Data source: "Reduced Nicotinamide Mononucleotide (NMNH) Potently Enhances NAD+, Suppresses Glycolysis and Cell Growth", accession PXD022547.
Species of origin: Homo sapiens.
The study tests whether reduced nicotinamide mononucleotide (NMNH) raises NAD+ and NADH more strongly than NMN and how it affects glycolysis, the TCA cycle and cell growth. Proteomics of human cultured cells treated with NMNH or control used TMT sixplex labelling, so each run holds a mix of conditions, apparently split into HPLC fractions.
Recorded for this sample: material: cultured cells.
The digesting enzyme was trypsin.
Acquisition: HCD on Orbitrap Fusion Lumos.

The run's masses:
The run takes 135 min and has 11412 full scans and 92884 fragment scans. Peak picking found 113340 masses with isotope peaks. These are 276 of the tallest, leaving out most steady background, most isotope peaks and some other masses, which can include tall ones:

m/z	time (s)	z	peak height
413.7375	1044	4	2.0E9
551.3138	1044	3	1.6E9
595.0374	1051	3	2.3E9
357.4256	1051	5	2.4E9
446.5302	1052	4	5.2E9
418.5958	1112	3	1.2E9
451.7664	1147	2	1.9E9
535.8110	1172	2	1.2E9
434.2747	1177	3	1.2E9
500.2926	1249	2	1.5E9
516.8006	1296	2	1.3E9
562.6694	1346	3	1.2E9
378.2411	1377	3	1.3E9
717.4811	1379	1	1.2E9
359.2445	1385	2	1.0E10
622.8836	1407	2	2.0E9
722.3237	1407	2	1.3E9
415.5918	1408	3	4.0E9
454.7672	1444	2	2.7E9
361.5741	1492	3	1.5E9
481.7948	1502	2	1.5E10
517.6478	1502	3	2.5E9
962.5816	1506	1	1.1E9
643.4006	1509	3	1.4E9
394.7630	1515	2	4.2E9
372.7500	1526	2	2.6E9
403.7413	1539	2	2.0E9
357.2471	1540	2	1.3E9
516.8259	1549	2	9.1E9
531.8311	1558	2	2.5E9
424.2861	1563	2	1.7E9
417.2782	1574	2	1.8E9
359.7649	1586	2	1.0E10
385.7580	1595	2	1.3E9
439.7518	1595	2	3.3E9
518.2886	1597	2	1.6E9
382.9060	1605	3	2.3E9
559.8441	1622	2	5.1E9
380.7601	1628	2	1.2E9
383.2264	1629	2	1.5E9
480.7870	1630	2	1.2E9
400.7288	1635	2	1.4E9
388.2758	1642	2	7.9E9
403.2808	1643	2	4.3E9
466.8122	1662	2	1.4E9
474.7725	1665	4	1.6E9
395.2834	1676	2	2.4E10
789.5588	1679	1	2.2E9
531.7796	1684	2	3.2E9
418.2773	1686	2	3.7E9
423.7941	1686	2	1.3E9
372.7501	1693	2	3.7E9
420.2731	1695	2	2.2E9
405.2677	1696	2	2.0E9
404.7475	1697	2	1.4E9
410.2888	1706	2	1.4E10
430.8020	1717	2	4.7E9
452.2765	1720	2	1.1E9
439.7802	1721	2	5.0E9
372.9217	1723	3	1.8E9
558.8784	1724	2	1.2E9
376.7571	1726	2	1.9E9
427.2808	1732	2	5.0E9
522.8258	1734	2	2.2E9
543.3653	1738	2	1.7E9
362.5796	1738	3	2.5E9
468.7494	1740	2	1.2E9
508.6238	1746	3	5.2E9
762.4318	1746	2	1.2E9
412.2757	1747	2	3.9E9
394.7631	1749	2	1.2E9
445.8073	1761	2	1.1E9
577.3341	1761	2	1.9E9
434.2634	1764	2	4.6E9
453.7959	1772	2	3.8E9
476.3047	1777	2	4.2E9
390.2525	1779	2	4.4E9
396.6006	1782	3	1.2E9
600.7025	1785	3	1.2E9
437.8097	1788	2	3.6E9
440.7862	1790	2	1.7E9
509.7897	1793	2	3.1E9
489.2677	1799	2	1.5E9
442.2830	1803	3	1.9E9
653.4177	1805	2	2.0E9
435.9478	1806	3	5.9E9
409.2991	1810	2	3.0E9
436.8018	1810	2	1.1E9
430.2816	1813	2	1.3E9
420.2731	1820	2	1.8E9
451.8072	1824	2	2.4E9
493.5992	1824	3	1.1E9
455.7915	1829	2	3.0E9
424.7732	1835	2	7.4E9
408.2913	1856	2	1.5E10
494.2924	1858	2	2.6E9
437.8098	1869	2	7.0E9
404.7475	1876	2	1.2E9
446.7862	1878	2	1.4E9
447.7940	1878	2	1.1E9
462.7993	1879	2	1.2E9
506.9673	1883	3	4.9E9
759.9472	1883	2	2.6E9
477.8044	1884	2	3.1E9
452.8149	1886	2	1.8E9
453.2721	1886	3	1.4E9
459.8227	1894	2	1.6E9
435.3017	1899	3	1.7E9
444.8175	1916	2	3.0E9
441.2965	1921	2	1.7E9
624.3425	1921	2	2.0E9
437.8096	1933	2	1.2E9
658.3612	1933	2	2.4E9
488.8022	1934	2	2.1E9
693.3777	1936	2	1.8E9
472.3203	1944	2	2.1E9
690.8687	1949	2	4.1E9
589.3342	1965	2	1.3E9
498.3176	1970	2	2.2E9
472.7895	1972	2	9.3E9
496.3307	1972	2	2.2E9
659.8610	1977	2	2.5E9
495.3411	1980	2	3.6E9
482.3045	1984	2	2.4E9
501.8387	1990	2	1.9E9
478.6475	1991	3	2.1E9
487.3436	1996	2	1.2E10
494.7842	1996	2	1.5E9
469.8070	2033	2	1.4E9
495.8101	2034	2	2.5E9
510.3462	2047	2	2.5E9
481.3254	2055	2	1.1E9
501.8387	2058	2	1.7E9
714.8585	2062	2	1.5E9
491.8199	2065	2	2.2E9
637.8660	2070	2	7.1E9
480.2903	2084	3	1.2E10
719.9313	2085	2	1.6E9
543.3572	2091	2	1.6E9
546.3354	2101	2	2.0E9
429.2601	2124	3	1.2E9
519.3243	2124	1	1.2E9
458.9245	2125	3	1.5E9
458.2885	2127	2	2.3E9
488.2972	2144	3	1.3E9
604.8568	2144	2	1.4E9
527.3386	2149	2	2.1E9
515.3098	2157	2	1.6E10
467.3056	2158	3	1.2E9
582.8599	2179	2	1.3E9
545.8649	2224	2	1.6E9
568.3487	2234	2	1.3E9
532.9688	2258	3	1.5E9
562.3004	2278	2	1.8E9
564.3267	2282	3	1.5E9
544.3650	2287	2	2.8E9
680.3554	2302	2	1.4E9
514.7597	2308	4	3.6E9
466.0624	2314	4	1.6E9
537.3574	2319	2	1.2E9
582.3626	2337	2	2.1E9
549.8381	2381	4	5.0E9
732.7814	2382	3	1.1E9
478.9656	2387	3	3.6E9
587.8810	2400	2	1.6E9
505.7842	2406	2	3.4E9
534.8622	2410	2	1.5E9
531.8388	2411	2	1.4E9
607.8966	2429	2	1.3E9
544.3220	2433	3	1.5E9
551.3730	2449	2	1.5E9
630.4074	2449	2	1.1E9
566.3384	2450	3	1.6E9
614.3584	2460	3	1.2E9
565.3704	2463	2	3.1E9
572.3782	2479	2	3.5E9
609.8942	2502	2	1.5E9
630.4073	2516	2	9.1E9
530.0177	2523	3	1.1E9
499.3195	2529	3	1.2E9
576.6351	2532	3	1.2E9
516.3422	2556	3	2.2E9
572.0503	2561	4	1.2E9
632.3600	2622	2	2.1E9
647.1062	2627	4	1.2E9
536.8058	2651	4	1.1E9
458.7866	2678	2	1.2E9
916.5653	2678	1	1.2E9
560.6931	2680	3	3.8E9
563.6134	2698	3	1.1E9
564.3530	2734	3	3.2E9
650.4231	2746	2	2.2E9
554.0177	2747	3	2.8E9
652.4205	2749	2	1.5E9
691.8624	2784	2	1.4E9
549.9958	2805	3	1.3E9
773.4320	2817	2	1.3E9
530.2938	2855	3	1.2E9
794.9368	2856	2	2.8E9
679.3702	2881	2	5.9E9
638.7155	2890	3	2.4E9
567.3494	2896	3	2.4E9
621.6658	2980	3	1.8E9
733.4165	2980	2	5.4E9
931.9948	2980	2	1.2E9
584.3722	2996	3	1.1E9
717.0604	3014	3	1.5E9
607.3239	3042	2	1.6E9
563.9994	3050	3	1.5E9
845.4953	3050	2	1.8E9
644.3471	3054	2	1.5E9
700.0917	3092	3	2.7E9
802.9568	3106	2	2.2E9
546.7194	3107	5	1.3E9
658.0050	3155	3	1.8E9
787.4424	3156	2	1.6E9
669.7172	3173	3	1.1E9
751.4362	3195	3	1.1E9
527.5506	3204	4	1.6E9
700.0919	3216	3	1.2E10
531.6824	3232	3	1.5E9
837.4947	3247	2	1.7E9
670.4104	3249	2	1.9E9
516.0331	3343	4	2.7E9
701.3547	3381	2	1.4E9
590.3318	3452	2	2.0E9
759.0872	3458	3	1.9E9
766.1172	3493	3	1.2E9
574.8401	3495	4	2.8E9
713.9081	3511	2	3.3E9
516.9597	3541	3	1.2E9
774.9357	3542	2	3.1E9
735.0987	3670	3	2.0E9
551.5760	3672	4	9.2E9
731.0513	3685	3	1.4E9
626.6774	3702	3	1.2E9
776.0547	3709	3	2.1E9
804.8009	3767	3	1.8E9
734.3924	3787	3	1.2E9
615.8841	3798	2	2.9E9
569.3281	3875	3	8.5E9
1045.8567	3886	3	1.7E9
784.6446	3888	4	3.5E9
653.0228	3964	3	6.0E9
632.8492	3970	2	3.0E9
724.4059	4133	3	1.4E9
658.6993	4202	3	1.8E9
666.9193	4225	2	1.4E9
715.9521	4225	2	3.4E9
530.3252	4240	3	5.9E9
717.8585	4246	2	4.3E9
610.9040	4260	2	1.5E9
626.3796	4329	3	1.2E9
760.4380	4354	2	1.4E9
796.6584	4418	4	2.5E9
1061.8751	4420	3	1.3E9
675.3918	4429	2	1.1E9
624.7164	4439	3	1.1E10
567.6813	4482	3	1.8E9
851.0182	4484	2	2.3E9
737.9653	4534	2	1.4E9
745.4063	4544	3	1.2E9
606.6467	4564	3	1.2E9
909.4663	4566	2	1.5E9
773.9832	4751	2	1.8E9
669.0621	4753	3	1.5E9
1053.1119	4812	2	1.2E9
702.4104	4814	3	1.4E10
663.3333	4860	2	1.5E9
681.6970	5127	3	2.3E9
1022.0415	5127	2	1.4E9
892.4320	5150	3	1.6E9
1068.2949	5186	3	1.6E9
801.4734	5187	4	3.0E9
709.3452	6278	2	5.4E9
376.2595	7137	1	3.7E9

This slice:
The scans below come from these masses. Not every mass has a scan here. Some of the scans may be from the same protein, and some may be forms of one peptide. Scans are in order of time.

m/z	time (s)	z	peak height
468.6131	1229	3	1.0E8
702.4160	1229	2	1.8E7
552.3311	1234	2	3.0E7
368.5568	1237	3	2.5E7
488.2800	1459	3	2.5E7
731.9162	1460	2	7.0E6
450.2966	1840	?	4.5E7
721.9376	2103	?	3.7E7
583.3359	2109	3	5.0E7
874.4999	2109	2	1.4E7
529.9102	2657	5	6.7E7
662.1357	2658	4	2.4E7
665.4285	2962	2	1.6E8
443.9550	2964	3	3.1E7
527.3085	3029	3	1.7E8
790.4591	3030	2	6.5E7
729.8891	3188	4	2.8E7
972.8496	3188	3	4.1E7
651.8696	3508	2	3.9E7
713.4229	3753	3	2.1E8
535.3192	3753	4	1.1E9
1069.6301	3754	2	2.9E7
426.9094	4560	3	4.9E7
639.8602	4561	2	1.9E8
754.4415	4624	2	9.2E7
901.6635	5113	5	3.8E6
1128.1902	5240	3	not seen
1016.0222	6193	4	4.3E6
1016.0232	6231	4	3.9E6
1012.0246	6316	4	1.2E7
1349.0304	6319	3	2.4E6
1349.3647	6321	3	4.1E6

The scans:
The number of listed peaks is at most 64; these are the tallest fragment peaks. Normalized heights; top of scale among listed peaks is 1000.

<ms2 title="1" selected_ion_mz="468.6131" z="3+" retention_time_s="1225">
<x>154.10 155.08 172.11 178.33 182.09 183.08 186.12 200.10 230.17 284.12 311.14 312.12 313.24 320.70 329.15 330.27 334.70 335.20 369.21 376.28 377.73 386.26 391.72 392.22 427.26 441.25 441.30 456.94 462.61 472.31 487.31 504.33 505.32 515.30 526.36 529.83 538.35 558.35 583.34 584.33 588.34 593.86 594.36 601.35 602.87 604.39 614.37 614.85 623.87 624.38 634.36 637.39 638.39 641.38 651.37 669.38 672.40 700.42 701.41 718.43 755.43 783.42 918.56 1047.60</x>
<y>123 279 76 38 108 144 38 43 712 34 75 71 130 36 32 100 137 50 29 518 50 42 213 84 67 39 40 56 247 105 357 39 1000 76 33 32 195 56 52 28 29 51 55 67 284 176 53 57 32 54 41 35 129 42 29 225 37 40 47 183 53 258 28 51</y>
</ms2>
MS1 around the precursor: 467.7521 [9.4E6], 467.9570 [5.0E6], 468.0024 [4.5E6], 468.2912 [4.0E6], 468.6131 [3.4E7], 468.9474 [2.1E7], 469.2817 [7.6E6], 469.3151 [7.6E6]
ID: QAEK(tmt)NVEK(tmt)
Conf.: near certain, 99%
Assigned peaks: 172.11 -> a2 | 182.09 -> b2-18 | 183.08 -> b2-17 | 200.10 -> b2 | 230.17 -> cleaved tag | 311.14 -> b3-18 | 312.12 -> b3-17 | 329.15 -> b3 | 334.70 -> b4-18^2 | 376.28 -> y1 | 391.72 -> b5-18^2 | 441.25 -> b6-18^2 | 462.61 -> precursor-18^3 | 472.31 -> int(K(tmt)N) | 487.31 -> y2-18 | 505.32 -> y2 | 529.83 -> y5-17^2 | 538.35 -> y5^2 | 558.35 -> int(AEK(tmt)) | 583.34 -> int(EK(tmt)N-18) | 593.86 -> y6-18^2 | 594.36 -> y6-17^2 | 601.35 -> int(EK(tmt)N) | 602.87 -> y6^2 | 604.39 -> y3 | 638.39 -> y7^2 | 669.38 -> b4-17 | 700.42 -> y4-18 | 701.41 -> y4-17 | 718.43 -> y4 | 783.42 -> b5-17

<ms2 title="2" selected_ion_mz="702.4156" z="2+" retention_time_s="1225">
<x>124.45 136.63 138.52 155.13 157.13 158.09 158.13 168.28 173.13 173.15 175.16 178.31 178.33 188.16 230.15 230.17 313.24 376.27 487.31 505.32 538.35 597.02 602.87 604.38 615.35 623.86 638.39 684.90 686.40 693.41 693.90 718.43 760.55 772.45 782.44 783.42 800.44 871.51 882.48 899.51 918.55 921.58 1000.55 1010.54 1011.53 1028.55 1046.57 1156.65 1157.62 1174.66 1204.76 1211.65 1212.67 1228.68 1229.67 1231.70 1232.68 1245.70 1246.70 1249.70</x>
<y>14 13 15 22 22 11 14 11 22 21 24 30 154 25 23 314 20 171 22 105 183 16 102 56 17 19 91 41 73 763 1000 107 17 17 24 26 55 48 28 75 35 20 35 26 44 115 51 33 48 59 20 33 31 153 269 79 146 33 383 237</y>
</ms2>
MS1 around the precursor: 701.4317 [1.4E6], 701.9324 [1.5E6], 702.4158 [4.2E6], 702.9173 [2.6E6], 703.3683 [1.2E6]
Same neutral mass as scan 1, in a different charge state and at about the same time. Recurring here: that scan's y1, y2, y3, y4, y5^2, y6^2 and y7^2.
ID: QAEK(tmt)NVEK(tmt)
Conf.: near certain, 99%
Assigned peaks: 230.17 -> cleaved tag | 376.27 -> y1 | 487.31 -> y2-18 | 505.32 -> y2 | 538.35 -> y5^2 | 602.87 -> y6^2 | 604.38 -> y3 | 638.39 -> y7^2 | 686.40 -> b4 | 693.41 -> precursor-18^2 | 693.90 -> precursor-17^2 | 718.43 -> y4 | 772.45 -> a5 | 782.44 -> b5-18 | 783.42 -> b5-17 | 800.44 -> b5 | 882.48 -> b6-17 | 899.51 -> b6 | 1010.54 -> b7-18 | 1011.53 -> b7-17 | 1028.55 -> b7

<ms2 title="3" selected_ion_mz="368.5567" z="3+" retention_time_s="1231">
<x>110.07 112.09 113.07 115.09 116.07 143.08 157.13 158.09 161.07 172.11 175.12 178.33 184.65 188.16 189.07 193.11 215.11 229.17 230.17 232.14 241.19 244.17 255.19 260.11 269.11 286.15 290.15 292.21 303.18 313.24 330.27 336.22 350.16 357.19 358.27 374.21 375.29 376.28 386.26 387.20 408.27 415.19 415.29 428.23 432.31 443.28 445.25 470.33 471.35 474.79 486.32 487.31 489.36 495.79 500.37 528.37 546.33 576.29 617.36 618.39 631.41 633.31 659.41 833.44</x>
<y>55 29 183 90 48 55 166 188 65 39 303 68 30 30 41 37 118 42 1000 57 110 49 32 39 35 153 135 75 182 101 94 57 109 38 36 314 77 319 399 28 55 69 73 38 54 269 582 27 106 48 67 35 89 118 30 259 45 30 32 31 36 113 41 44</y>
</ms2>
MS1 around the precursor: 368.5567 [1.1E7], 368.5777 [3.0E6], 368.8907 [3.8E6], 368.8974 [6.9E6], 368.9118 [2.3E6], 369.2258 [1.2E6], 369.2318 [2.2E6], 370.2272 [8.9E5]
ID: LK(tmt)GMAAAGR
Conf.: near certain, 99%
Assigned peaks: 112.09 -> immonium R-17 | 158.09 -> y1-17 | 175.12 -> y1 | 215.11 -> y2-17 | 230.17 -> cleaved tag | 232.14 -> y2 | 260.11 -> int(GMA) | 286.15 -> y3-17 | 303.18 -> y3 | 357.19 -> y4-17 | 374.21 -> y4 | 428.23 -> y5-17 | 445.25 -> y5 | 471.35 -> b2 | 495.79 -> y8^2 | 500.37 -> a3 | 528.37 -> b3 | 546.33 -> int(K(tmt)GM) | 576.29 -> y6 | 617.36 -> int(K(tmt)GMA) | 631.41 -> a4 | 633.31 -> y7 | 659.41 -> b4

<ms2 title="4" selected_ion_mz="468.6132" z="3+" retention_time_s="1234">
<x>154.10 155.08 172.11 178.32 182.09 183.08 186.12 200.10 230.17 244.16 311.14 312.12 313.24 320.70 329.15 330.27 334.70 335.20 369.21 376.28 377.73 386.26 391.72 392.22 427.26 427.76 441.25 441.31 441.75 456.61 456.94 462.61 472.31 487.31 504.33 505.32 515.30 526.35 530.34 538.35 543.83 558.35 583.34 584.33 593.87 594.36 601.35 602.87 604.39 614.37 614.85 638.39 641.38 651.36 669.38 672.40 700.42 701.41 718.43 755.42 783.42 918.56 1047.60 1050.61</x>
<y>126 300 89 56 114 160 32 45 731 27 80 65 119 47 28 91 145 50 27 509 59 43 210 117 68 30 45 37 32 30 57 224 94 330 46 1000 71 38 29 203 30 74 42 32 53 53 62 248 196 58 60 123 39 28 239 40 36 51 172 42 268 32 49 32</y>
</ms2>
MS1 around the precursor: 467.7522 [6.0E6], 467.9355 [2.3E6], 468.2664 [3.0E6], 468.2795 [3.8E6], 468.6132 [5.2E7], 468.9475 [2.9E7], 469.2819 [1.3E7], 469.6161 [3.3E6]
Same precursor as scan 1 and at about the same time. Shared peaks include that scan's b3, y1, y2, y3, y4, y5^2, y6^2 and y7^2.
ID: QAEK(tmt)NVEK(tmt)
Conf.: near certain, 99%
Assigned peaks: 172.11 -> a2 | 182.09 -> b2-18 | 183.08 -> b2-17 | 200.10 -> b2 | 230.17 -> cleaved tag | 244.16 -> y2-18^2 | 311.14 -> b3-18 | 312.12 -> b3-17 | 329.15 -> b3 | 334.70 -> b4-18^2 | 376.28 -> y1 | 391.72 -> b5-18^2 | 441.25 -> b6-18^2 | 441.75 -> b6-17^2 | 462.61 -> precursor-18^3 | 472.31 -> int(K(tmt)N) | 487.31 -> y2-18 | 505.32 -> y2 | 538.35 -> y5^2 | 558.35 -> int(AEK(tmt)) | 583.34 -> int(EK(tmt)N-18) | 593.87 -> y6-18^2 | 594.36 -> y6-17^2 | 601.35 -> int(EK(tmt)N) | 602.87 -> y6^2 | 604.39 -> y3 | 638.39 -> y7^2 | 669.38 -> b4-17 | 700.42 -> y4-18 | 701.41 -> y4-17 | 718.43 -> y4 | 783.42 -> b5-17

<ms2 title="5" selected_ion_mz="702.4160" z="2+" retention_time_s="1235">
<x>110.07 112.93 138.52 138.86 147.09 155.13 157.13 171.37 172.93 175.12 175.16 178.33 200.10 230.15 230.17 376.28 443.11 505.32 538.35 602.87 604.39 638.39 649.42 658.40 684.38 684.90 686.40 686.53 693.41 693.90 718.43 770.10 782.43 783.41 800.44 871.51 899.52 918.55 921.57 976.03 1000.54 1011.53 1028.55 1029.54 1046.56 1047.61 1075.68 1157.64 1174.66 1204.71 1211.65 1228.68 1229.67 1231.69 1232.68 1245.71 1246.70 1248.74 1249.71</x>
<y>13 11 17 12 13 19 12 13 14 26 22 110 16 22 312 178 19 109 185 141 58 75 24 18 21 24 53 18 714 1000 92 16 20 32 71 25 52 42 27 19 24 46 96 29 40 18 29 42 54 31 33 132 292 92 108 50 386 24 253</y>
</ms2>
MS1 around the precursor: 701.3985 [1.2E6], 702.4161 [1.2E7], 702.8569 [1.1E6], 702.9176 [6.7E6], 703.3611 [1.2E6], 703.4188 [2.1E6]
Same neutral mass as scan 1, in a different charge state and at about the same time. The peaks in common include scan 1's b2, y1, y2, y3, y4, y5^2, y6^2 and y7^2.
ID: QAEK(tmt)NVEK(tmt)
Conf.: near certain, 99%
Assigned peaks: 200.10 -> b2 | 230.17 -> cleaved tag | 376.28 -> y1 | 505.32 -> y2 | 538.35 -> y5^2 | 602.87 -> y6^2 | 604.39 -> y3 | 638.39 -> y7^2 | 686.40 -> b4 | 693.41 -> precursor-18^2 | 693.90 -> precursor-17^2 | 718.43 -> y4 | 782.43 -> b5-18 | 783.41 -> b5-17 | 800.44 -> b5 | 871.51 -> a6 | 899.52 -> b6 | 1011.53 -> b7-17 | 1028.55 -> b7 | 1075.68 -> y5

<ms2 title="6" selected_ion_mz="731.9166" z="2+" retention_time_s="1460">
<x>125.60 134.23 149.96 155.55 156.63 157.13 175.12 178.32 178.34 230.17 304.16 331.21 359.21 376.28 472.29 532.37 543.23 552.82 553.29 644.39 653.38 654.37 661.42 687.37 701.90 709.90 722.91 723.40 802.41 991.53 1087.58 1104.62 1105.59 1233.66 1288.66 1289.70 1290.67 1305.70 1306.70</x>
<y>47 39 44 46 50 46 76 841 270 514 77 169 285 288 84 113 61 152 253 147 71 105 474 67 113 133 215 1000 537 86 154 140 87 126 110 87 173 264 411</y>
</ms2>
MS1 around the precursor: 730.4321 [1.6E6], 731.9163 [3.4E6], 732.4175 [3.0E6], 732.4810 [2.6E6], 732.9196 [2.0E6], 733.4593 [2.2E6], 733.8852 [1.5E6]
ID: (tmt)-ELTNDERK(tmt)
Conf.: near certain, 99%
Assigned peaks: 230.17 -> cleaved tag | 331.21 -> a1 | 359.21 -> b1 | 376.28 -> y1 | 472.29 -> b2 | 532.37 -> y2 | 552.82 -> y7^2 | 644.39 -> y3-17 | 661.42 -> y3 | 687.37 -> b4 | 722.91 -> precursor-18^2 | 723.40 -> precursor-17^2 | 802.41 -> b5 | 991.53 -> y6 | 1087.58 -> b7 | 1104.62 -> y7

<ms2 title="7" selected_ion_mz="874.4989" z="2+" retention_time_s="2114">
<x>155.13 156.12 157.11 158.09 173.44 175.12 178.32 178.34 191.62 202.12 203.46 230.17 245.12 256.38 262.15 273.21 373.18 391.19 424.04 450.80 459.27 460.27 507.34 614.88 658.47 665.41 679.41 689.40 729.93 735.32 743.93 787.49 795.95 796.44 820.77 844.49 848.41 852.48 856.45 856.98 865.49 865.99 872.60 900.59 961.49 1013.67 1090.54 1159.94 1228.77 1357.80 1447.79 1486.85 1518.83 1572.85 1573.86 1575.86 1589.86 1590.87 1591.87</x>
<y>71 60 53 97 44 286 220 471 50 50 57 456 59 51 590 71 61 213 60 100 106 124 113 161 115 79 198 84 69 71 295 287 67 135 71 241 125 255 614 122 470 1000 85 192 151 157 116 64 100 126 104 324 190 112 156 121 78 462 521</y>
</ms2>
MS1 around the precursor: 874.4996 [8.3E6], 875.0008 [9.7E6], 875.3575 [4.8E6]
ID: (tmt)-AK(tmt)EILTNEESR
Conf.: near certain, 99%
Assigned peaks: 157.11 -> y1-18 | 158.09 -> y1-17 | 175.12 -> y1 | 230.17 -> cleaved tag | 245.12 -> y2-17 | 262.15 -> y2 | 273.21 -> a1 | 373.18 -> y3-18 | 391.19 -> y3 | 507.34 -> b5^2 | 614.88 -> b7^2 | 658.47 -> b2 | 679.41 -> b8^2 | 735.32 -> y6 | 743.93 -> b9^2 | 787.49 -> b3 | 848.41 -> y7 | 865.49 -> precursor-18^2 | 865.99 -> precursor-17^2 | 900.59 -> b4 | 961.49 -> y8 | 1013.67 -> b5 | 1090.54 -> y9 | 1228.77 -> b7 | 1357.80 -> b8 | 1447.79 -> y10 | 1486.85 -> b9 | 1573.86 -> b10

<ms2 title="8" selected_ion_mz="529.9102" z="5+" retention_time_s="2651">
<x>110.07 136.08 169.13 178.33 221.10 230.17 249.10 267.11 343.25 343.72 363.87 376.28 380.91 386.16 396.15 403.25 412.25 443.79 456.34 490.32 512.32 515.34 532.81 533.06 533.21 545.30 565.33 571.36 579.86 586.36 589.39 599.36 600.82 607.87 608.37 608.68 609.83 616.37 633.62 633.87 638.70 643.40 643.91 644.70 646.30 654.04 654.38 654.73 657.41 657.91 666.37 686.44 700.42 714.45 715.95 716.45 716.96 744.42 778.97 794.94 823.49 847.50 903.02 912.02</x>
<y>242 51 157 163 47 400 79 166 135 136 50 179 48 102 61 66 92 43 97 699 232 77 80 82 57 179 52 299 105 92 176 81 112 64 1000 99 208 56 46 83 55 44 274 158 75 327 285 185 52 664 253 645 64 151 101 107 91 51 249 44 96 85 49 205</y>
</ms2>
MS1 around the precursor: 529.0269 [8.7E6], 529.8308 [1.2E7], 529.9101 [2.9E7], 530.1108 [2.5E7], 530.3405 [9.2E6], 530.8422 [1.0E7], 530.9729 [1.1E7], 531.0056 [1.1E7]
ID: (tmt)-IIDEK(tmt)TGVIEHEHPVNK(tmt)
Conf.: near certain, 99%
Assigned peaks: 110.07 -> immonium H | 230.17 -> cleaved tag | 249.10 -> int(EH-18) | 267.11 -> int(EH) | 343.25 -> b1 | 343.72 -> y4^2 | 363.87 -> y7^3 | 376.28 -> y1 | 396.15 -> int(EHE) | 412.25 -> y5^2 | 456.34 -> b2 | 490.32 -> y2 | 533.21 -> int(EHEH) | 545.30 -> y7^2 | 565.33 -> b11^3 | 571.36 -> b3 | 579.86 -> b6^2 | 589.39 -> y3 | 599.36 -> b7-18^2 | 600.82 -> y8-18^2 | 608.37 -> b7^2 | 609.83 -> y8^2 | 654.04 -> b13^3 | 657.91 -> b8^2 | 666.37 -> y9^2 | 686.44 -> y4 | 714.45 -> b9^2 | 778.97 -> b10^2 | 794.94 -> y12^2 | 823.49 -> y5 | 847.50 -> b11^2 | 903.02 -> b12-18^2 | 912.02 -> b12^2

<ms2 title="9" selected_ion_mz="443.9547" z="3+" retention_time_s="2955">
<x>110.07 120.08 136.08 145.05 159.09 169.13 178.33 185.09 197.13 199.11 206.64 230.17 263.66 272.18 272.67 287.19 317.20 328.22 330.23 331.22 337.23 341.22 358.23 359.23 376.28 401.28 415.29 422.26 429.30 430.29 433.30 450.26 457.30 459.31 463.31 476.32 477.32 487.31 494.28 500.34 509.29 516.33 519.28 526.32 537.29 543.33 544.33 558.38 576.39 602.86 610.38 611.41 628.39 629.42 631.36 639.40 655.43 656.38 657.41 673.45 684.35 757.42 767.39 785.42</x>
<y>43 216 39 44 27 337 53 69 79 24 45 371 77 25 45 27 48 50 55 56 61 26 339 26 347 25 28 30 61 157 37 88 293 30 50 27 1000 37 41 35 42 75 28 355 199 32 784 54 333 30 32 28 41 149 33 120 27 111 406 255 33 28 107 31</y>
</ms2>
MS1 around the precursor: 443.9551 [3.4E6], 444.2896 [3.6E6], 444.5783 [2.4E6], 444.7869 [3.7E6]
ID: (tmt)-QVSLPVTK(tmt)
Conf.: near certain, 99%
Assigned peaks: 169.13 -> int(PV-28) | 197.13 -> int(PV) | 230.17 -> cleaved tag | 328.22 -> y4-18^2 | 330.23 -> a1 | 337.23 -> y4^2 | 358.23 -> b1 | 376.28 -> y1 | 429.30 -> a2 | 457.30 -> b2 | 459.31 -> y2-18 | 477.32 -> y2 | 516.33 -> a3 | 526.32 -> b3-18 | 544.33 -> b3 | 558.38 -> y3-18 | 576.39 -> y3 | 629.42 -> a4 | 639.40 -> b4-18 | 655.43 -> y4-18 | 657.41 -> b4 | 673.45 -> y4

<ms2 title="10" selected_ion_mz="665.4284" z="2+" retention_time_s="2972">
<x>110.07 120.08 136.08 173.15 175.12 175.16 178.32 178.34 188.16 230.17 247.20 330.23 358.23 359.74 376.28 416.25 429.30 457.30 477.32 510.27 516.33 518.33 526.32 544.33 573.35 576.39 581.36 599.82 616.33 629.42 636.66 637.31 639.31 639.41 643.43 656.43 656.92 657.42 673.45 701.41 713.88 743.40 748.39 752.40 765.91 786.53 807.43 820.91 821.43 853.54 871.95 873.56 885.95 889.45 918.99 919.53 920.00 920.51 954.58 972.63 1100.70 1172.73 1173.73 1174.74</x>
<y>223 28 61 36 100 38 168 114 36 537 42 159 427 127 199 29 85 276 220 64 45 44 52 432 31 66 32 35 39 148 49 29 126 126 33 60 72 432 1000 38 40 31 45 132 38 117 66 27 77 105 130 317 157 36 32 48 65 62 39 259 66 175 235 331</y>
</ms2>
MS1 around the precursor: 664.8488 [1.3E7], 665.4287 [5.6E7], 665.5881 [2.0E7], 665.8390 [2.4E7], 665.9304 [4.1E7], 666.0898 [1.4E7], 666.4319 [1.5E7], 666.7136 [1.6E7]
Same neutral mass as scan 9, at another charge and at about the same time. Shared peaks include that scan's b1, b2, b3, b4, y1, y2, y3 and y4.
ID: (tmt)-QVSLPVTK(tmt)
Conf.: near certain, 99%
Assigned peaks: 230.17 -> cleaved tag | 330.23 -> a1 | 358.23 -> b1 | 376.28 -> y1 | 429.30 -> a2 | 457.30 -> b2 | 477.32 -> y2 | 516.33 -> a3 | 526.32 -> b3-18 | 544.33 -> b3 | 576.39 -> y3 | 629.42 -> a4 | 639.41 -> b4-18 | 656.43 -> precursor-18^2 | 656.92 -> precursor-17^2 | 657.42 -> b4 | 673.45 -> y4 | 786.53 -> y5 | 853.54 -> b6 | 873.56 -> y6 | 954.58 -> b7 | 972.63 -> y7
Apparently also in the isolation window: (tmt)-WAETVRPEEVSQEHIETAYR, 4+, precursor 665.59. Ions: 175.12 -> y1 | 510.27 -> y4 | 616.33 -> b3 | 639.31 -> y5 | 752.40 -> y6 | 889.45 -> y7

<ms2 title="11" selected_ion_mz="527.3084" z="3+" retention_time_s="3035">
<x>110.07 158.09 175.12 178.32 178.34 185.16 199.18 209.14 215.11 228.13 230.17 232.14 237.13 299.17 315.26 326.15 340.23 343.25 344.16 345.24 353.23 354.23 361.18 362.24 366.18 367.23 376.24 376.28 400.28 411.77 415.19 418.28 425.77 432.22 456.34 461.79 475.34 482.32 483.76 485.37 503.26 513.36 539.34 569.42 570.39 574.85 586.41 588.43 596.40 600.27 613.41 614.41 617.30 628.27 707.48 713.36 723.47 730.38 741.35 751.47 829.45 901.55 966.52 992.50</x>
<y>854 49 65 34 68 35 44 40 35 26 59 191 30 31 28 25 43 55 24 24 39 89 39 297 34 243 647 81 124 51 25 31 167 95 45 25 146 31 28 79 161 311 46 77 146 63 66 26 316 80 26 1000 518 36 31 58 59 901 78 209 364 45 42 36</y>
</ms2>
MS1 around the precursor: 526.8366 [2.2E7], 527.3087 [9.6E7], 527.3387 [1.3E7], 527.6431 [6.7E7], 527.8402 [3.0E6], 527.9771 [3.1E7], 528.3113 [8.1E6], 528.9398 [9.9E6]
ID: (tmt)-LGITHVLNAAEGR
Conf.: near certain, 99%
Assigned peaks: 110.07 -> immonium H | 158.09 -> y1-17 | 175.12 -> y1 | 209.14 -> int(HV-28) | 215.11 -> y2-17 | 228.13 -> int(LN) | 230.17 -> cleaved tag | 232.14 -> y2 | 237.13 -> int(HV) | 299.17 -> int(LNA) | 315.26 -> a1 | 343.25 -> b1 | 344.16 -> y3-17 | 361.18 -> y3 | 367.23 -> b5-18^2 | 376.24 -> b5^2 | 400.28 -> b2 | 415.19 -> y4-17 | 425.77 -> b6^2 | 432.22 -> y4 | 482.32 -> b7^2 | 483.76 -> y9^2 | 485.37 -> a3 | 503.26 -> y5 | 513.36 -> b3 | 539.34 -> b8^2 | 574.85 -> b9^2 | 586.41 -> a4 | 596.40 -> b4-18 | 600.27 -> y6-17 | 614.41 -> b4 | 617.30 -> y6 | 713.36 -> y7-17 | 723.47 -> a5 | 730.38 -> y7 | 751.47 -> b5 | 829.45 -> y8 | 966.52 -> y9

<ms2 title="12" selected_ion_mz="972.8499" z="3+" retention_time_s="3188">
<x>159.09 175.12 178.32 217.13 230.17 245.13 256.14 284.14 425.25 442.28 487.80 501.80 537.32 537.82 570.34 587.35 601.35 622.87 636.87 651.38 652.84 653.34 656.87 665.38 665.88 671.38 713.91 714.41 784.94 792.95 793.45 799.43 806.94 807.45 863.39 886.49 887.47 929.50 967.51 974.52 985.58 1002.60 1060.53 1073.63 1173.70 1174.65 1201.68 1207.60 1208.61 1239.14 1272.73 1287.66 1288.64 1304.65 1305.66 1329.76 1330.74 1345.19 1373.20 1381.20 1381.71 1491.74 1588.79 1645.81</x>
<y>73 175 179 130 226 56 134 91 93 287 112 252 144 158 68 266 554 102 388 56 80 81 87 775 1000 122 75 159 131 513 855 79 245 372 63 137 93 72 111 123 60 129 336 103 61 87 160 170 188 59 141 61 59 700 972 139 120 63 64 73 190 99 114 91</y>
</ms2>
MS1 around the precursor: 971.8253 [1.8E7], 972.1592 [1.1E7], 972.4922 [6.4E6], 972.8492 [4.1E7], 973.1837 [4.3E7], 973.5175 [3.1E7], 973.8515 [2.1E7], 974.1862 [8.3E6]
ID: (tmt)-TGK(tmt)QEAQAGPWPFSSSQTQPAVR
Conf.: near certain, 99%
Assigned peaks: 159.09 -> immonium W | 175.12 -> y1 | 217.13 -> int(PF-28) | 230.17 -> cleaved tag | 245.13 -> int(PF) | 256.14 -> int(PW-28) | 284.14 -> int(PW) | 425.25 -> y4-17 | 442.28 -> y4 | 501.80 -> b5^2 | 537.32 -> b6^2 | 537.82 -> b6^2 M+1 | 570.34 -> y5 | 601.35 -> b7^2 | 636.87 -> b8^2 | 652.84 -> y12^2 | 653.34 -> y12^2 M+1 | 656.87 -> b9-17^2 | 665.38 -> b9^2 | 665.88 -> b9^2 M+1 | 671.38 -> y6 | 713.91 -> b10^2 | 799.43 -> y7 | 806.94 -> b11^2 | 807.45 -> b11^2 M+1 | 985.58 -> b5-17 | 1002.60 -> b5 | 1060.53 -> y10 | 1073.63 -> b6 | 1173.70 -> a7 | 1201.68 -> b7 | 1207.60 -> y11 | 1208.61 -> y11 M+1 | 1272.73 -> b8 | 1304.65 -> y12 | 1305.66 -> y12 M+1 | 1329.76 -> b9

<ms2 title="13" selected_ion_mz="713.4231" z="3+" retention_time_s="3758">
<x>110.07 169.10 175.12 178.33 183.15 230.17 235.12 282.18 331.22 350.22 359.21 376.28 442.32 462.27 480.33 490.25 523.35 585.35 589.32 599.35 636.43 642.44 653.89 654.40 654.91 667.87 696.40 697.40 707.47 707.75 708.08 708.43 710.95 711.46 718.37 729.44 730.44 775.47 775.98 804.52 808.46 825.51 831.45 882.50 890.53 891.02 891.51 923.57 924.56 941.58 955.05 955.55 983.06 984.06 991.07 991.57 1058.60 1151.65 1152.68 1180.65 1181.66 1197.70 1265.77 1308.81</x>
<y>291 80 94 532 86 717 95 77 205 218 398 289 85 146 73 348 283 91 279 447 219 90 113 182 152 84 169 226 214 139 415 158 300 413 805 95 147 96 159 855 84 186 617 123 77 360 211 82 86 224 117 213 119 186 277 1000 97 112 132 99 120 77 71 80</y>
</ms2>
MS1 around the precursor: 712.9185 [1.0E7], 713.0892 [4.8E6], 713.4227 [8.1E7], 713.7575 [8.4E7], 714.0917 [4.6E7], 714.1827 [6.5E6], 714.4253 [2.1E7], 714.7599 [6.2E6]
ID: (tmt)-EMVELPLRHPALFK(tmt)
Conf.: near certain, 99%
Assigned peaks: 110.07 -> immonium H | 169.10 -> int(PA) | 230.17 -> cleaved tag | 235.12 -> int(HP) | 282.18 -> int(PAL) | 331.22 -> a1 | 359.21 -> b1 | 376.28 -> y1 | 480.33 -> int(LPLR) | 490.25 -> b2 | 523.35 -> y2 | 589.32 -> b3 | 599.35 -> b8^2 | 636.43 -> y3 | 667.87 -> b9^2 | 707.47 -> y4 | 707.75 -> precursor-17^3 | 710.95 -> y10^2 | 711.46 -> y10^2 M+1 | 718.37 -> b4 | 775.47 -> y11^2 | 775.98 -> y11^2 M+1 | 804.52 -> y5 | 808.46 -> b12^2 | 831.45 -> b5 | 890.53 -> y13^2 | 924.56 -> y6-17 | 941.58 -> y6 | 1197.70 -> b8

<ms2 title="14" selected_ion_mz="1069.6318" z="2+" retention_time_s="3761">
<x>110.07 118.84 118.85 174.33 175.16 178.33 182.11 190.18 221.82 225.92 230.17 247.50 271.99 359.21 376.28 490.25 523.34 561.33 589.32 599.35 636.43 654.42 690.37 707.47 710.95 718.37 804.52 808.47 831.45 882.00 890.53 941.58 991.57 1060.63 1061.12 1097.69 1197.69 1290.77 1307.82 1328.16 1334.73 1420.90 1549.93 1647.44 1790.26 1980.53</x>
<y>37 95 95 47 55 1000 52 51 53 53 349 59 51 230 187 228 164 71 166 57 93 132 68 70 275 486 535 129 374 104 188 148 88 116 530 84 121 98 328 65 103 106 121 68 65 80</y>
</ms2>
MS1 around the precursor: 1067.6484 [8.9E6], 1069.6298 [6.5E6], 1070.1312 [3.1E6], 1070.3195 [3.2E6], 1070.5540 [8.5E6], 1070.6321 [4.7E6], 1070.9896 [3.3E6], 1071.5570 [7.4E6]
The same neutral mass as scan 13, in a different charge state and at about the same time. Recurring here: scan 13's y1, y2, y3, y4, y5, y6, y10^2 and y13^2.
ID: (tmt)-EMVELPLRHPALFK(tmt)
Conf.: near certain, 99%
Assigned peaks: 110.07 -> immonium H | 230.17 -> cleaved tag | 359.21 -> b1 | 376.28 -> y1 | 490.25 -> b2 | 523.34 -> y2 | 561.33 -> a3 | 589.32 -> b3 | 599.35 -> b8^2 | 636.43 -> y3 | 654.42 -> y9^2 | 690.37 -> a4 | 707.47 -> y4 | 710.95 -> y10^2 | 718.37 -> b4 | 804.52 -> y5 | 808.47 -> b12^2 | 831.45 -> b5 | 882.00 -> b13^2 | 890.53 -> y13^2 | 941.58 -> y6 | 1060.63 -> precursor-18^2 | 1061.12 -> precursor-17^2 | 1097.69 -> y7 | 1197.69 -> b8 | 1307.82 -> y9 | 1334.73 -> b9 | 1420.90 -> y10 | 1549.93 -> y11

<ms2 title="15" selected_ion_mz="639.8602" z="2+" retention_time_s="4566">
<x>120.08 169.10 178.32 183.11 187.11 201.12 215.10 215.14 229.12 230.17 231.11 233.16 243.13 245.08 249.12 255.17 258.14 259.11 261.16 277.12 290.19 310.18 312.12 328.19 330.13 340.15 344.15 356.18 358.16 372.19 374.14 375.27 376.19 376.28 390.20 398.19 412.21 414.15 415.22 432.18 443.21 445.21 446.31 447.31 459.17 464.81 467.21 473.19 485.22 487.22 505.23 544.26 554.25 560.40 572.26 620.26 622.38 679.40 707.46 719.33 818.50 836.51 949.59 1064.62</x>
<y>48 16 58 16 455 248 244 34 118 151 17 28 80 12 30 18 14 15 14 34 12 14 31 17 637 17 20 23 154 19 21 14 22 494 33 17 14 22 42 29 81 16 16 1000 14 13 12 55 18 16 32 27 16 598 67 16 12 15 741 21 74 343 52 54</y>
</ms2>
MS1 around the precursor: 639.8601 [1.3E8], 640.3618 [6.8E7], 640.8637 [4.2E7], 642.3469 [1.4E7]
ID: DVDLEFLAK(tmt)
Conf.: near certain, 99%
Assigned peaks: 120.08 -> immonium F | 187.11 -> a2 | 201.12 -> int(DL-28) | 215.10 -> b2 | 215.14 -> int(LE-28) | 229.12 -> int(DL) | 230.17 -> cleaved tag | 233.16 -> int(FL-28) | 243.13 -> int(LE) | 249.12 -> int(EF-28) | 259.11 -> int(EF-18) | 261.16 -> int(FL) | 277.12 -> int(EF) | 312.12 -> b3-18 | 328.19 -> int(VDL) | 330.13 -> b3 | 340.15 -> int(DLE-18) | 358.16 -> int(DLE) | 372.19 -> int(LEF-18) | 376.28 -> y1 | 390.20 -> int(LEF) | 415.22 -> a4 | 443.21 -> b4 | 447.31 -> y2 | 505.23 -> int(DLEF) | 544.26 -> a5 | 554.25 -> b5-18 | 560.40 -> y3 | 572.26 -> b5 | 707.46 -> y4 | 719.33 -> b6 | 818.50 -> y5-18 | 836.51 -> y5 | 949.59 -> y6 | 1064.62 -> y7

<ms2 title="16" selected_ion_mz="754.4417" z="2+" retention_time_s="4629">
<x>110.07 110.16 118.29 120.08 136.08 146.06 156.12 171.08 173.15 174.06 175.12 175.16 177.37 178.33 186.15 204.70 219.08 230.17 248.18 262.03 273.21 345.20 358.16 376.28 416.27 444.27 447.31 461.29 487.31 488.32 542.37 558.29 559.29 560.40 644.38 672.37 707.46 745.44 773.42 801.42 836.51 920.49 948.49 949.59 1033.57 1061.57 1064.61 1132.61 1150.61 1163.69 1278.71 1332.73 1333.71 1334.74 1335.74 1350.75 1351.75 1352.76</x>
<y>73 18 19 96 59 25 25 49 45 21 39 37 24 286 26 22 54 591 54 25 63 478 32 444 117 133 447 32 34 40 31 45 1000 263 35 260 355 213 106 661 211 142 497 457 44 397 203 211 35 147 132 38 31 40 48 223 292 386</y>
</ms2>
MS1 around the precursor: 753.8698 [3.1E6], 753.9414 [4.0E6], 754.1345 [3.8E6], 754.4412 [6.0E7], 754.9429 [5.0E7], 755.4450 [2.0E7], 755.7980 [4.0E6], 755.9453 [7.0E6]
Relative to scan 15, the neutral mass is about 229.16 Da heavier. Recurring here: that scan's y1, y2, y3, y4, y5, y6 and y7. Shifted by that mass: scan 15's b2 to 444.27, b3 to 559.29, b4 to 672.37, b5 to 801.42, b6 to 948.49.
ID: (tmt)-DVDLEFLAK(tmt)
Conf.: near certain, 99%
Assigned peaks: 120.08 -> immonium F | 230.17 -> cleaved tag | 345.20 -> b1 | 358.16 -> int(DLE) | 376.28 -> y1 | 416.27 -> a2 | 444.27 -> b2 | 447.31 -> y2 | 559.29 -> b3 | 560.40 -> y3 | 644.38 -> a4 | 672.37 -> b4 | 707.46 -> y4 | 745.44 -> precursor-18^2 | 773.42 -> a5 | 801.42 -> b5 | 836.51 -> y5 | 920.49 -> a6 | 948.49 -> b6 | 949.59 -> y6 | 1033.57 -> a7 | 1061.57 -> b7 | 1064.61 -> y7 | 1132.61 -> b8 | 1163.69 -> y8

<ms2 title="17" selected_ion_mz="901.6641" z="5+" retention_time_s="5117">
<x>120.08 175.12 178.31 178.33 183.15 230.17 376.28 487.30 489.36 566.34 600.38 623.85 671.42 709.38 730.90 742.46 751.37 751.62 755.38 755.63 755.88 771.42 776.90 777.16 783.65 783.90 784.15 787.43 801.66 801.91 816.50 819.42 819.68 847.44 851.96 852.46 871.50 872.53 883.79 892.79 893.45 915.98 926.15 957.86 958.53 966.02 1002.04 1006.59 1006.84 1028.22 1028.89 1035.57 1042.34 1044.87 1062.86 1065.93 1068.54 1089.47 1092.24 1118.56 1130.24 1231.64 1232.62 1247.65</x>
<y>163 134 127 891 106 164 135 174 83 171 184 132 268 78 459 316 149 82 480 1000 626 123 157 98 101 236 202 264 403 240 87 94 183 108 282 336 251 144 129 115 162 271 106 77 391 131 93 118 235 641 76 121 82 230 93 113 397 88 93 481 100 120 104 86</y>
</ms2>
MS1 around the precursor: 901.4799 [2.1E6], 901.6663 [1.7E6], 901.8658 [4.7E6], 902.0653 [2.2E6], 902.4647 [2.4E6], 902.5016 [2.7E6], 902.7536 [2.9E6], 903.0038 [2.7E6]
ID: (tmt)-NMK(tmt)LADDVDLEQVANETHGHVGADLAALC(cam)SEAALQAIR
Conf.: very likely, 90%
Assigned peaks: 175.12 -> y1 | 230.17 -> cleaved tag | 487.30 -> y4 | 566.34 -> b6^2 | 600.38 -> y5 | 623.85 -> b7^2 | 671.42 -> y6 | 730.90 -> b9^2 | 742.46 -> y7 | 787.43 -> b10^2 | 851.96 -> b11^2 | 852.46 -> b11^2 M+1 | 871.50 -> y8 | 892.79 -> b20^3 | 915.98 -> b12^2 | 958.53 -> y9 | 1006.84 -> b24^3 | 1118.56 -> y10 | 1231.64 -> y11 | 1232.62 -> b18-18^2

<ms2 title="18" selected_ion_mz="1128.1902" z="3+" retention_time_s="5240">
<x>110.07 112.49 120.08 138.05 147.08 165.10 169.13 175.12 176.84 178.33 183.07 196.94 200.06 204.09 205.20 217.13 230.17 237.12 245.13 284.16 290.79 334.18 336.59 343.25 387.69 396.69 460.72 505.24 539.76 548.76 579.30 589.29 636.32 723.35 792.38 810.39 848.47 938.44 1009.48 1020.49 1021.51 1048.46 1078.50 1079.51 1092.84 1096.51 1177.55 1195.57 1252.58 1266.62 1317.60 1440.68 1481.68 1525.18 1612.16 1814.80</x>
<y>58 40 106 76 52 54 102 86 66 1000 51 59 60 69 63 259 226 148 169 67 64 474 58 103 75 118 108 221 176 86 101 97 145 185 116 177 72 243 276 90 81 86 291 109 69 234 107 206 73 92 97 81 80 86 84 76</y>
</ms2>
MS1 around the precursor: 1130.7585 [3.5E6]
ID: (tmt)-DSFGSSQASVASSQPVSSEMYRDPFGNPFA picked at isotope +1
Conf.: very likely, 85%
Assigned peaks: 120.08 -> immonium F | 217.13 -> int(PF-28) | 230.17 -> cleaved tag | 237.12 -> y2 | 245.13 -> int(PF) | 284.16 -> int(PVS) | 334.18 -> y3 | 505.24 -> y5 | 579.30 -> b3 | 636.32 -> b4 | 723.35 -> b5 | 792.38 -> b6-18 | 810.39 -> b6 | 938.44 -> b7 | 1009.48 -> b8 | 1020.49 -> y9 | 1078.50 -> b9-18 | 1096.51 -> b9 | 1177.55 -> b10-18 | 1195.57 -> b10 | 1266.62 -> b11 | 1440.68 -> b13

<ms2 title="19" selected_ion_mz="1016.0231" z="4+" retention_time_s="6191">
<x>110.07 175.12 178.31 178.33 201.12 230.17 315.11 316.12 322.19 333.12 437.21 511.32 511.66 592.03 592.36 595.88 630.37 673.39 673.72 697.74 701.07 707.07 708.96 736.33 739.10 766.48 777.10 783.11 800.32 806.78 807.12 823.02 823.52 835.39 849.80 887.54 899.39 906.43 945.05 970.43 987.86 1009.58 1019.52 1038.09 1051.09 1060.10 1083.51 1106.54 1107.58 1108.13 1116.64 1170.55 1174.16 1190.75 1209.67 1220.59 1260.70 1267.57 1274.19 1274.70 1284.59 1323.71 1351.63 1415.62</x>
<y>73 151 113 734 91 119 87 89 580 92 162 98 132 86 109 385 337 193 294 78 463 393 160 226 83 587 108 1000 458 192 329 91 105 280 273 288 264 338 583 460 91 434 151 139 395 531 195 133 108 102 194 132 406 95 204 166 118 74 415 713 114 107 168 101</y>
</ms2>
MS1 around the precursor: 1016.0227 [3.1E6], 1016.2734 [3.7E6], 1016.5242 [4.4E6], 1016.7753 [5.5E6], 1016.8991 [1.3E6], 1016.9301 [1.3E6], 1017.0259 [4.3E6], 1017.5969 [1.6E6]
ID: (tmt)-K(tmt)K(tmt)MDLIDLEDETIDAEVMNSLAVTM(ox)DDFR
Conf.: near certain, 99%
Assigned peaks: 175.12 -> y1 | 201.12 -> int(SL) | 230.17 -> cleaved tag | 315.11 -> int(MNS-18) | 316.12 -> int(DAE) | 322.19 -> y2 | 333.12 -> int(MNS) | 437.21 -> y3 | 511.32 -> b7^3 | 511.66 -> b7^3 M+1 | 592.03 -> b9^3 | 592.36 -> b9^3 M+1 | 595.88 -> b4^2 | 630.37 -> b10^3 | 673.39 -> b11^3 | 673.72 -> b11^3 M+1 | 707.07 -> b12^3 | 708.96 -> b6^2 | 736.33 -> y6-64 | 766.48 -> b7^2 | 783.11 -> b14^3 | 800.32 -> y6 | 806.78 -> b15^3 | 807.12 -> b15^3 M+1 | 823.02 -> b8^2 | 823.52 -> b8^2 M+1 | 835.39 -> y7-64 | 849.80 -> b16^3 | 887.54 -> b9^2 | 899.39 -> y7 | 906.43 -> y8-64 | 945.05 -> b10^2 | 970.43 -> y8 | 1009.58 -> b11^2 | 1019.52 -> y9-64 | 1051.09 -> b12-18^2 | 1060.10 -> b12^2 | 1083.51 -> y9 | 1106.54 -> y10-64 | 1108.13 -> b13-17^2 | 1116.64 -> b13^2 | 1170.55 -> y10 | 1174.16 -> b14^2 | 1190.75 -> b4 | 1209.67 -> b15^2 | 1220.59 -> y11-64 | 1267.57 -> y11-17 | 1274.19 -> b16^2 | 1274.70 -> b16^2 M+1 | 1284.59 -> y11 | 1351.63 -> y12-64 | 1415.62 -> y12

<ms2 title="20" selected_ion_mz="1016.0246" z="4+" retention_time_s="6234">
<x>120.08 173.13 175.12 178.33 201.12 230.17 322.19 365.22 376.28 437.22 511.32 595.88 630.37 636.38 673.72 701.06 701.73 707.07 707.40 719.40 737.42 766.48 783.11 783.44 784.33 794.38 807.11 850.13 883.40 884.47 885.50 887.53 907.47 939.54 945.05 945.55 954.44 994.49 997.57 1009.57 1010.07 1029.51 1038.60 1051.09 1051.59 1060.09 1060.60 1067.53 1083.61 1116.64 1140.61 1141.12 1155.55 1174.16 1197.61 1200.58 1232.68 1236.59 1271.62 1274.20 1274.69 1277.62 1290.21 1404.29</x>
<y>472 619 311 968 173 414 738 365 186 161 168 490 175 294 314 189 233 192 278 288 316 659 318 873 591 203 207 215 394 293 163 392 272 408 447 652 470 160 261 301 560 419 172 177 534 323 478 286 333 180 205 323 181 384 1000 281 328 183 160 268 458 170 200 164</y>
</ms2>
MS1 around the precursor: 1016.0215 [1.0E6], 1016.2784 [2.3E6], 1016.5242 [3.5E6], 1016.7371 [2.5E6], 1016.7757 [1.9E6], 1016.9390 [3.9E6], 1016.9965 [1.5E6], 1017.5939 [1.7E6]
The same precursor as scan 19. A modification may sit on another residue here, which would move the fragments between the two sites. Shared peaks include scan 19's b12^3, b13^2, b14^2, b14^3, b16^2, y1, y2 and y3.
ID: (tmt)-K(tmt)K(tmt)MDLIDLEDETIDAEVM(ox)NSLAVTMDDFR
Conf.: near certain, 99%
Assigned peaks: 120.08 -> immonium F | 175.12 -> y1 | 230.17 -> cleaved tag | 322.19 -> y2 | 437.22 -> y3 | 511.32 -> b7^3 | 595.88 -> b4^2 | 630.37 -> b10^3 | 707.07 -> b12^3 | 766.48 -> b7^2 | 783.11 -> b14^3 | 783.44 -> b14^3 M+1 | 784.33 -> y6 | 883.40 -> y7 | 887.53 -> b9^2 | 945.05 -> b10^2 | 945.55 -> b10^2 M+1 | 954.44 -> y8 | 1009.57 -> b11^2 | 1010.07 -> b11^2 M+1 | 1051.09 -> b12-18^2 | 1051.59 -> b12-17^2 | 1060.09 -> b12^2 | 1060.60 -> b12^2 M+1 | 1067.53 -> y9 | 1116.64 -> b13^2 | 1174.16 -> b14^2 | 1274.20 -> b16^2 | 1274.69 -> b16^2 M+1

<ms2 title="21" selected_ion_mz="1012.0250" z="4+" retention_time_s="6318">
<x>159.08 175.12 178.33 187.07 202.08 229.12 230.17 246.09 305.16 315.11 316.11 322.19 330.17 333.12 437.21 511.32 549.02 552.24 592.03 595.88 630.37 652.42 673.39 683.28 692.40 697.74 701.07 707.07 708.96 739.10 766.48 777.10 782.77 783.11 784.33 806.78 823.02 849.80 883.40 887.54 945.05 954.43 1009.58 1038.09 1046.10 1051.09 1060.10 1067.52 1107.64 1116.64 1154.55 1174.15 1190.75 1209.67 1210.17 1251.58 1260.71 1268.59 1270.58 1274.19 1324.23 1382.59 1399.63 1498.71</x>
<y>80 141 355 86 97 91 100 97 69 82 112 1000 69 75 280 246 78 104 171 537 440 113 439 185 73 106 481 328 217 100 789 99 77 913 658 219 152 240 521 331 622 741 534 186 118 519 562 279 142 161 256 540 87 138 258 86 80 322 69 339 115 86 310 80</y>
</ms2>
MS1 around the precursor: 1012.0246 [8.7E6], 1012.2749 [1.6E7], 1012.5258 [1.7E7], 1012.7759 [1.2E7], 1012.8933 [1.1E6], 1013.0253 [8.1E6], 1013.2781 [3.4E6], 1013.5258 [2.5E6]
Relative to scan 19, this peptide measures about 15.99 Da lighter. Recurring here: that scan's b14^3, b15^2, b15^3, b16^2, b16^3, y1, y2 and y3. Shifted by that mass: that scan's y6 to 784.33, y7 to 883.40, y8 to 954.43, y9 to 1067.52, y10 to 1154.55.
ID: (tmt)-K(tmt)K(tmt)MDLIDLEDETIDAEVMNSLAVTMDDFR
Conf.: near certain, 99%
Assigned peaks: 159.08 -> int(DA-28) | 175.12 -> y1 | 187.07 -> int(DA) | 202.08 -> int(NS) | 229.12 -> int(DL) | 230.17 -> cleaved tag | 246.09 -> int(MN) | 305.16 -> y2-17 | 315.11 -> int(MNS-18) | 316.11 -> int(DAE) | 322.19 -> y2 | 330.17 -> int(TID) | 333.12 -> int(MNS) | 437.21 -> y3 | 511.32 -> b7^3 | 549.02 -> b8^3 | 552.24 -> y4 | 592.03 -> b9^3 | 595.88 -> b4^2 | 630.37 -> b10^3 | 652.42 -> b5^2 | 673.39 -> b11^3 | 683.28 -> y5 | 707.07 -> b12^3 | 708.96 -> b6^2 | 766.48 -> b7^2 | 783.11 -> b14^3 | 784.33 -> y6 | 806.78 -> b15^3 | 823.02 -> b8^2 | 849.80 -> b16^3 | 883.40 -> y7 | 887.54 -> b9^2 | 945.05 -> b10^2 | 954.43 -> y8 | 1009.58 -> b11^2 | 1051.09 -> b12-18^2 | 1060.10 -> b12^2 | 1067.52 -> y9 | 1107.64 -> b13-18^2 | 1116.64 -> b13^2 | 1154.55 -> y10 | 1174.15 -> b14^2 | 1190.75 -> b4 | 1209.67 -> b15^2 | 1210.17 -> b15^2 M+1 | 1268.59 -> y11 | 1274.19 -> b16^2 | 1399.63 -> y12 | 1498.71 -> y13

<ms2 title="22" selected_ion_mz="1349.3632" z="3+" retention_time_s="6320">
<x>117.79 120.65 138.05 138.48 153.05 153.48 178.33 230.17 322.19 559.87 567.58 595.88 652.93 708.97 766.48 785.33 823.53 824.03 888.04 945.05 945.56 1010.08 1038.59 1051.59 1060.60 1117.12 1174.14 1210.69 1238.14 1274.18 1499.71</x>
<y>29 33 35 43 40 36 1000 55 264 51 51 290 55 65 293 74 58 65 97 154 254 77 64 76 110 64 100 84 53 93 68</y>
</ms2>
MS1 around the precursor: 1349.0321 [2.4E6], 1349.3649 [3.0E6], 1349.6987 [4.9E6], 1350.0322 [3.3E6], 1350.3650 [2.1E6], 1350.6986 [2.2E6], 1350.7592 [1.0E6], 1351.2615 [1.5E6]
ID: (tmt)-K(tmt)K(tmt)MDLIDLEDETIDAEVMNSLAVTMDDFR picked at isotope +1
Conf.: very likely, 90%
Assigned peaks: 230.17 -> cleaved tag | 322.19 -> y2 | 595.88 -> b4^2 | 708.97 -> b6^2 | 766.48 -> b7^2 | 945.05 -> b10^2 | 945.56 -> b10^2 M+1 | 1051.59 -> b12-17^2 | 1174.14 -> b14^2 | 1274.18 -> b16^2

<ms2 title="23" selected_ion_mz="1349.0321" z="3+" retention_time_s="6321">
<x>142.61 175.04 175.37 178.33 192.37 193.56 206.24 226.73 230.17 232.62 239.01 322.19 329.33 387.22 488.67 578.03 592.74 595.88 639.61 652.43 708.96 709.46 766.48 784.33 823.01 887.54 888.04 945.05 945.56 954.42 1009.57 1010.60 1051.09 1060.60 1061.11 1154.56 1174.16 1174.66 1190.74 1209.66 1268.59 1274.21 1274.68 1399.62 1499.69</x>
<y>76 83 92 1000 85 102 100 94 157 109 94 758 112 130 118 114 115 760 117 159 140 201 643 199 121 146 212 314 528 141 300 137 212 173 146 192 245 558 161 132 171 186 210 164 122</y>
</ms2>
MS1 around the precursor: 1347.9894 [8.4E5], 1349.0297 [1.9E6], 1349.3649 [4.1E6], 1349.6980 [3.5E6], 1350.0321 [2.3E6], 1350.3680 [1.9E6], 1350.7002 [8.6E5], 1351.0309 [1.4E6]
The same neutral mass as scan 21, at another charge and at about the same time. Shared peaks include that scan's b15^2, b16^2, y2, y6, y8, y10, y11 and y12.
ID: (tmt)-K(tmt)K(tmt)MDLIDLEDETIDAEVMNSLAVTMDDFR
Conf.: near certain, 99%
Assigned peaks: 230.17 -> cleaved tag | 322.19 -> y2 | 595.88 -> b4^2 | 652.43 -> b5^2 | 708.96 -> b6^2 | 709.46 -> b6^2 M+1 | 766.48 -> b7^2 | 784.33 -> y6 | 823.01 -> b8^2 | 887.54 -> b9^2 | 888.04 -> b9^2 M+1 | 945.05 -> b10^2 | 945.56 -> b10^2 M+1 | 954.42 -> y8 | 1009.57 -> b11^2 | 1051.09 -> b12-18^2 | 1154.56 -> y10 | 1174.16 -> b14^2 | 1174.66 -> b14^2 M+1 | 1190.74 -> b4 | 1209.66 -> b15^2 | 1268.59 -> y11 | 1274.21 -> b16^2 | 1399.62 -> y12

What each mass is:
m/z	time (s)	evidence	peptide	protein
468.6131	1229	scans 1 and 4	QAEK(tmt)NVEK(tmt)	RPL13A
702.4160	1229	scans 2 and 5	QAEK(tmt)NVEK(tmt)	RPL13A
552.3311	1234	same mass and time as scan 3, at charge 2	LK(tmt)GMAAAGR	DAB2
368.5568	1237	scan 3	LK(tmt)GMAAAGR	DAB2
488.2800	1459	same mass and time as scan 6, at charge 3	(tmt)-ELTNDERK(tmt)	NKRF
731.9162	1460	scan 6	(tmt)-ELTNDERK(tmt)	NKRF
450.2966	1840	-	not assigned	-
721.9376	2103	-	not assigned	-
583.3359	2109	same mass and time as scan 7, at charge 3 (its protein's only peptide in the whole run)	(tmt)-AK(tmt)EILTNEESR	DNAJC12 (rests on one peptide)
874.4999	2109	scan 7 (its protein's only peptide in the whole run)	(tmt)-AK(tmt)EILTNEESR	DNAJC12 (rests on one peptide)
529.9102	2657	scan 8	(tmt)-IIDEK(tmt)TGVIEHEHPVNK(tmt)	DAB2
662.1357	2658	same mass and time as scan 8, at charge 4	(tmt)-IIDEK(tmt)TGVIEHEHPVNK(tmt)	DAB2
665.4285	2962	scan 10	(tmt)-QVSLPVTK(tmt)	DAB2
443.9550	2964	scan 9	(tmt)-QVSLPVTK(tmt)	DAB2
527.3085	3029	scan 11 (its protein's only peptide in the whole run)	(tmt)-LGITHVLNAAEGR	DUSP3 (rests on one peptide)
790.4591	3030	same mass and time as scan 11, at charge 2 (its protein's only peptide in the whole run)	(tmt)-LGITHVLNAAEGR	DUSP3 (rests on one peptide)
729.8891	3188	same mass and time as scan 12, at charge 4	(tmt)-TGK(tmt)QEAQAGPWPFSSSQTQPAVR	DAB2
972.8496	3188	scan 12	(tmt)-TGK(tmt)QEAQAGPWPFSSSQTQPAVR	DAB2
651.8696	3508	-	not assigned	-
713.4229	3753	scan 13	(tmt)-EMVELPLRHPALFK(tmt)	VCP
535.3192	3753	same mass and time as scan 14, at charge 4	(tmt)-EMVELPLRHPALFK(tmt)	VCP
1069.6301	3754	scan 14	(tmt)-EMVELPLRHPALFK(tmt)	VCP
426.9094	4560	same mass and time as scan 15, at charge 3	DVDLEFLAK(tmt)	VCP
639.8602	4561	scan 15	DVDLEFLAK(tmt)	VCP
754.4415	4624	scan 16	(tmt)-DVDLEFLAK(tmt)	VCP
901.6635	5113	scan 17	(tmt)-NMK(tmt)LADDVDLEQVANETHGHVGADLAALC(cam)SEAALQAIR	VCP
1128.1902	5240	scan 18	(tmt)-DSFGSSQASVASSQPVSSEMYRDPFGNPFA picked at isotope +1	DAB2
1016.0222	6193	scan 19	(tmt)-K(tmt)K(tmt)MDLIDLEDETIDAEVMNSLAVTM(ox)DDFR	VCP
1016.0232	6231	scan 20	(tmt)-K(tmt)K(tmt)MDLIDLEDETIDAEVM(ox)NSLAVTMDDFR	VCP
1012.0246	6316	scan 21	(tmt)-K(tmt)K(tmt)MDLIDLEDETIDAEVMNSLAVTMDDFR	VCP
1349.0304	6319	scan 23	(tmt)-K(tmt)K(tmt)MDLIDLEDETIDAEVMNSLAVTMDDFR	VCP
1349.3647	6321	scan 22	(tmt)-K(tmt)K(tmt)MDLIDLEDETIDAEVMNSLAVTMDDFR picked at isotope +1	VCP

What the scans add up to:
- Scans 3, 8, 9, 10, 12 and 18: 5 peptides of Disabled homolog 2 (DAB2, P98082). These scans cover residues 76-84, 104-120, 354-376, 721-728 and 741-770 of its 770 residues.
- Scans 13, 14, 15, 16, 17, 19, 20, 21, 22 and 23: 4 peptides of Transitional endoplasmic reticulum ATPase (VCP, P55072). These scans cover residues 218-231, 387-453 and 669-677 of its 806 residues.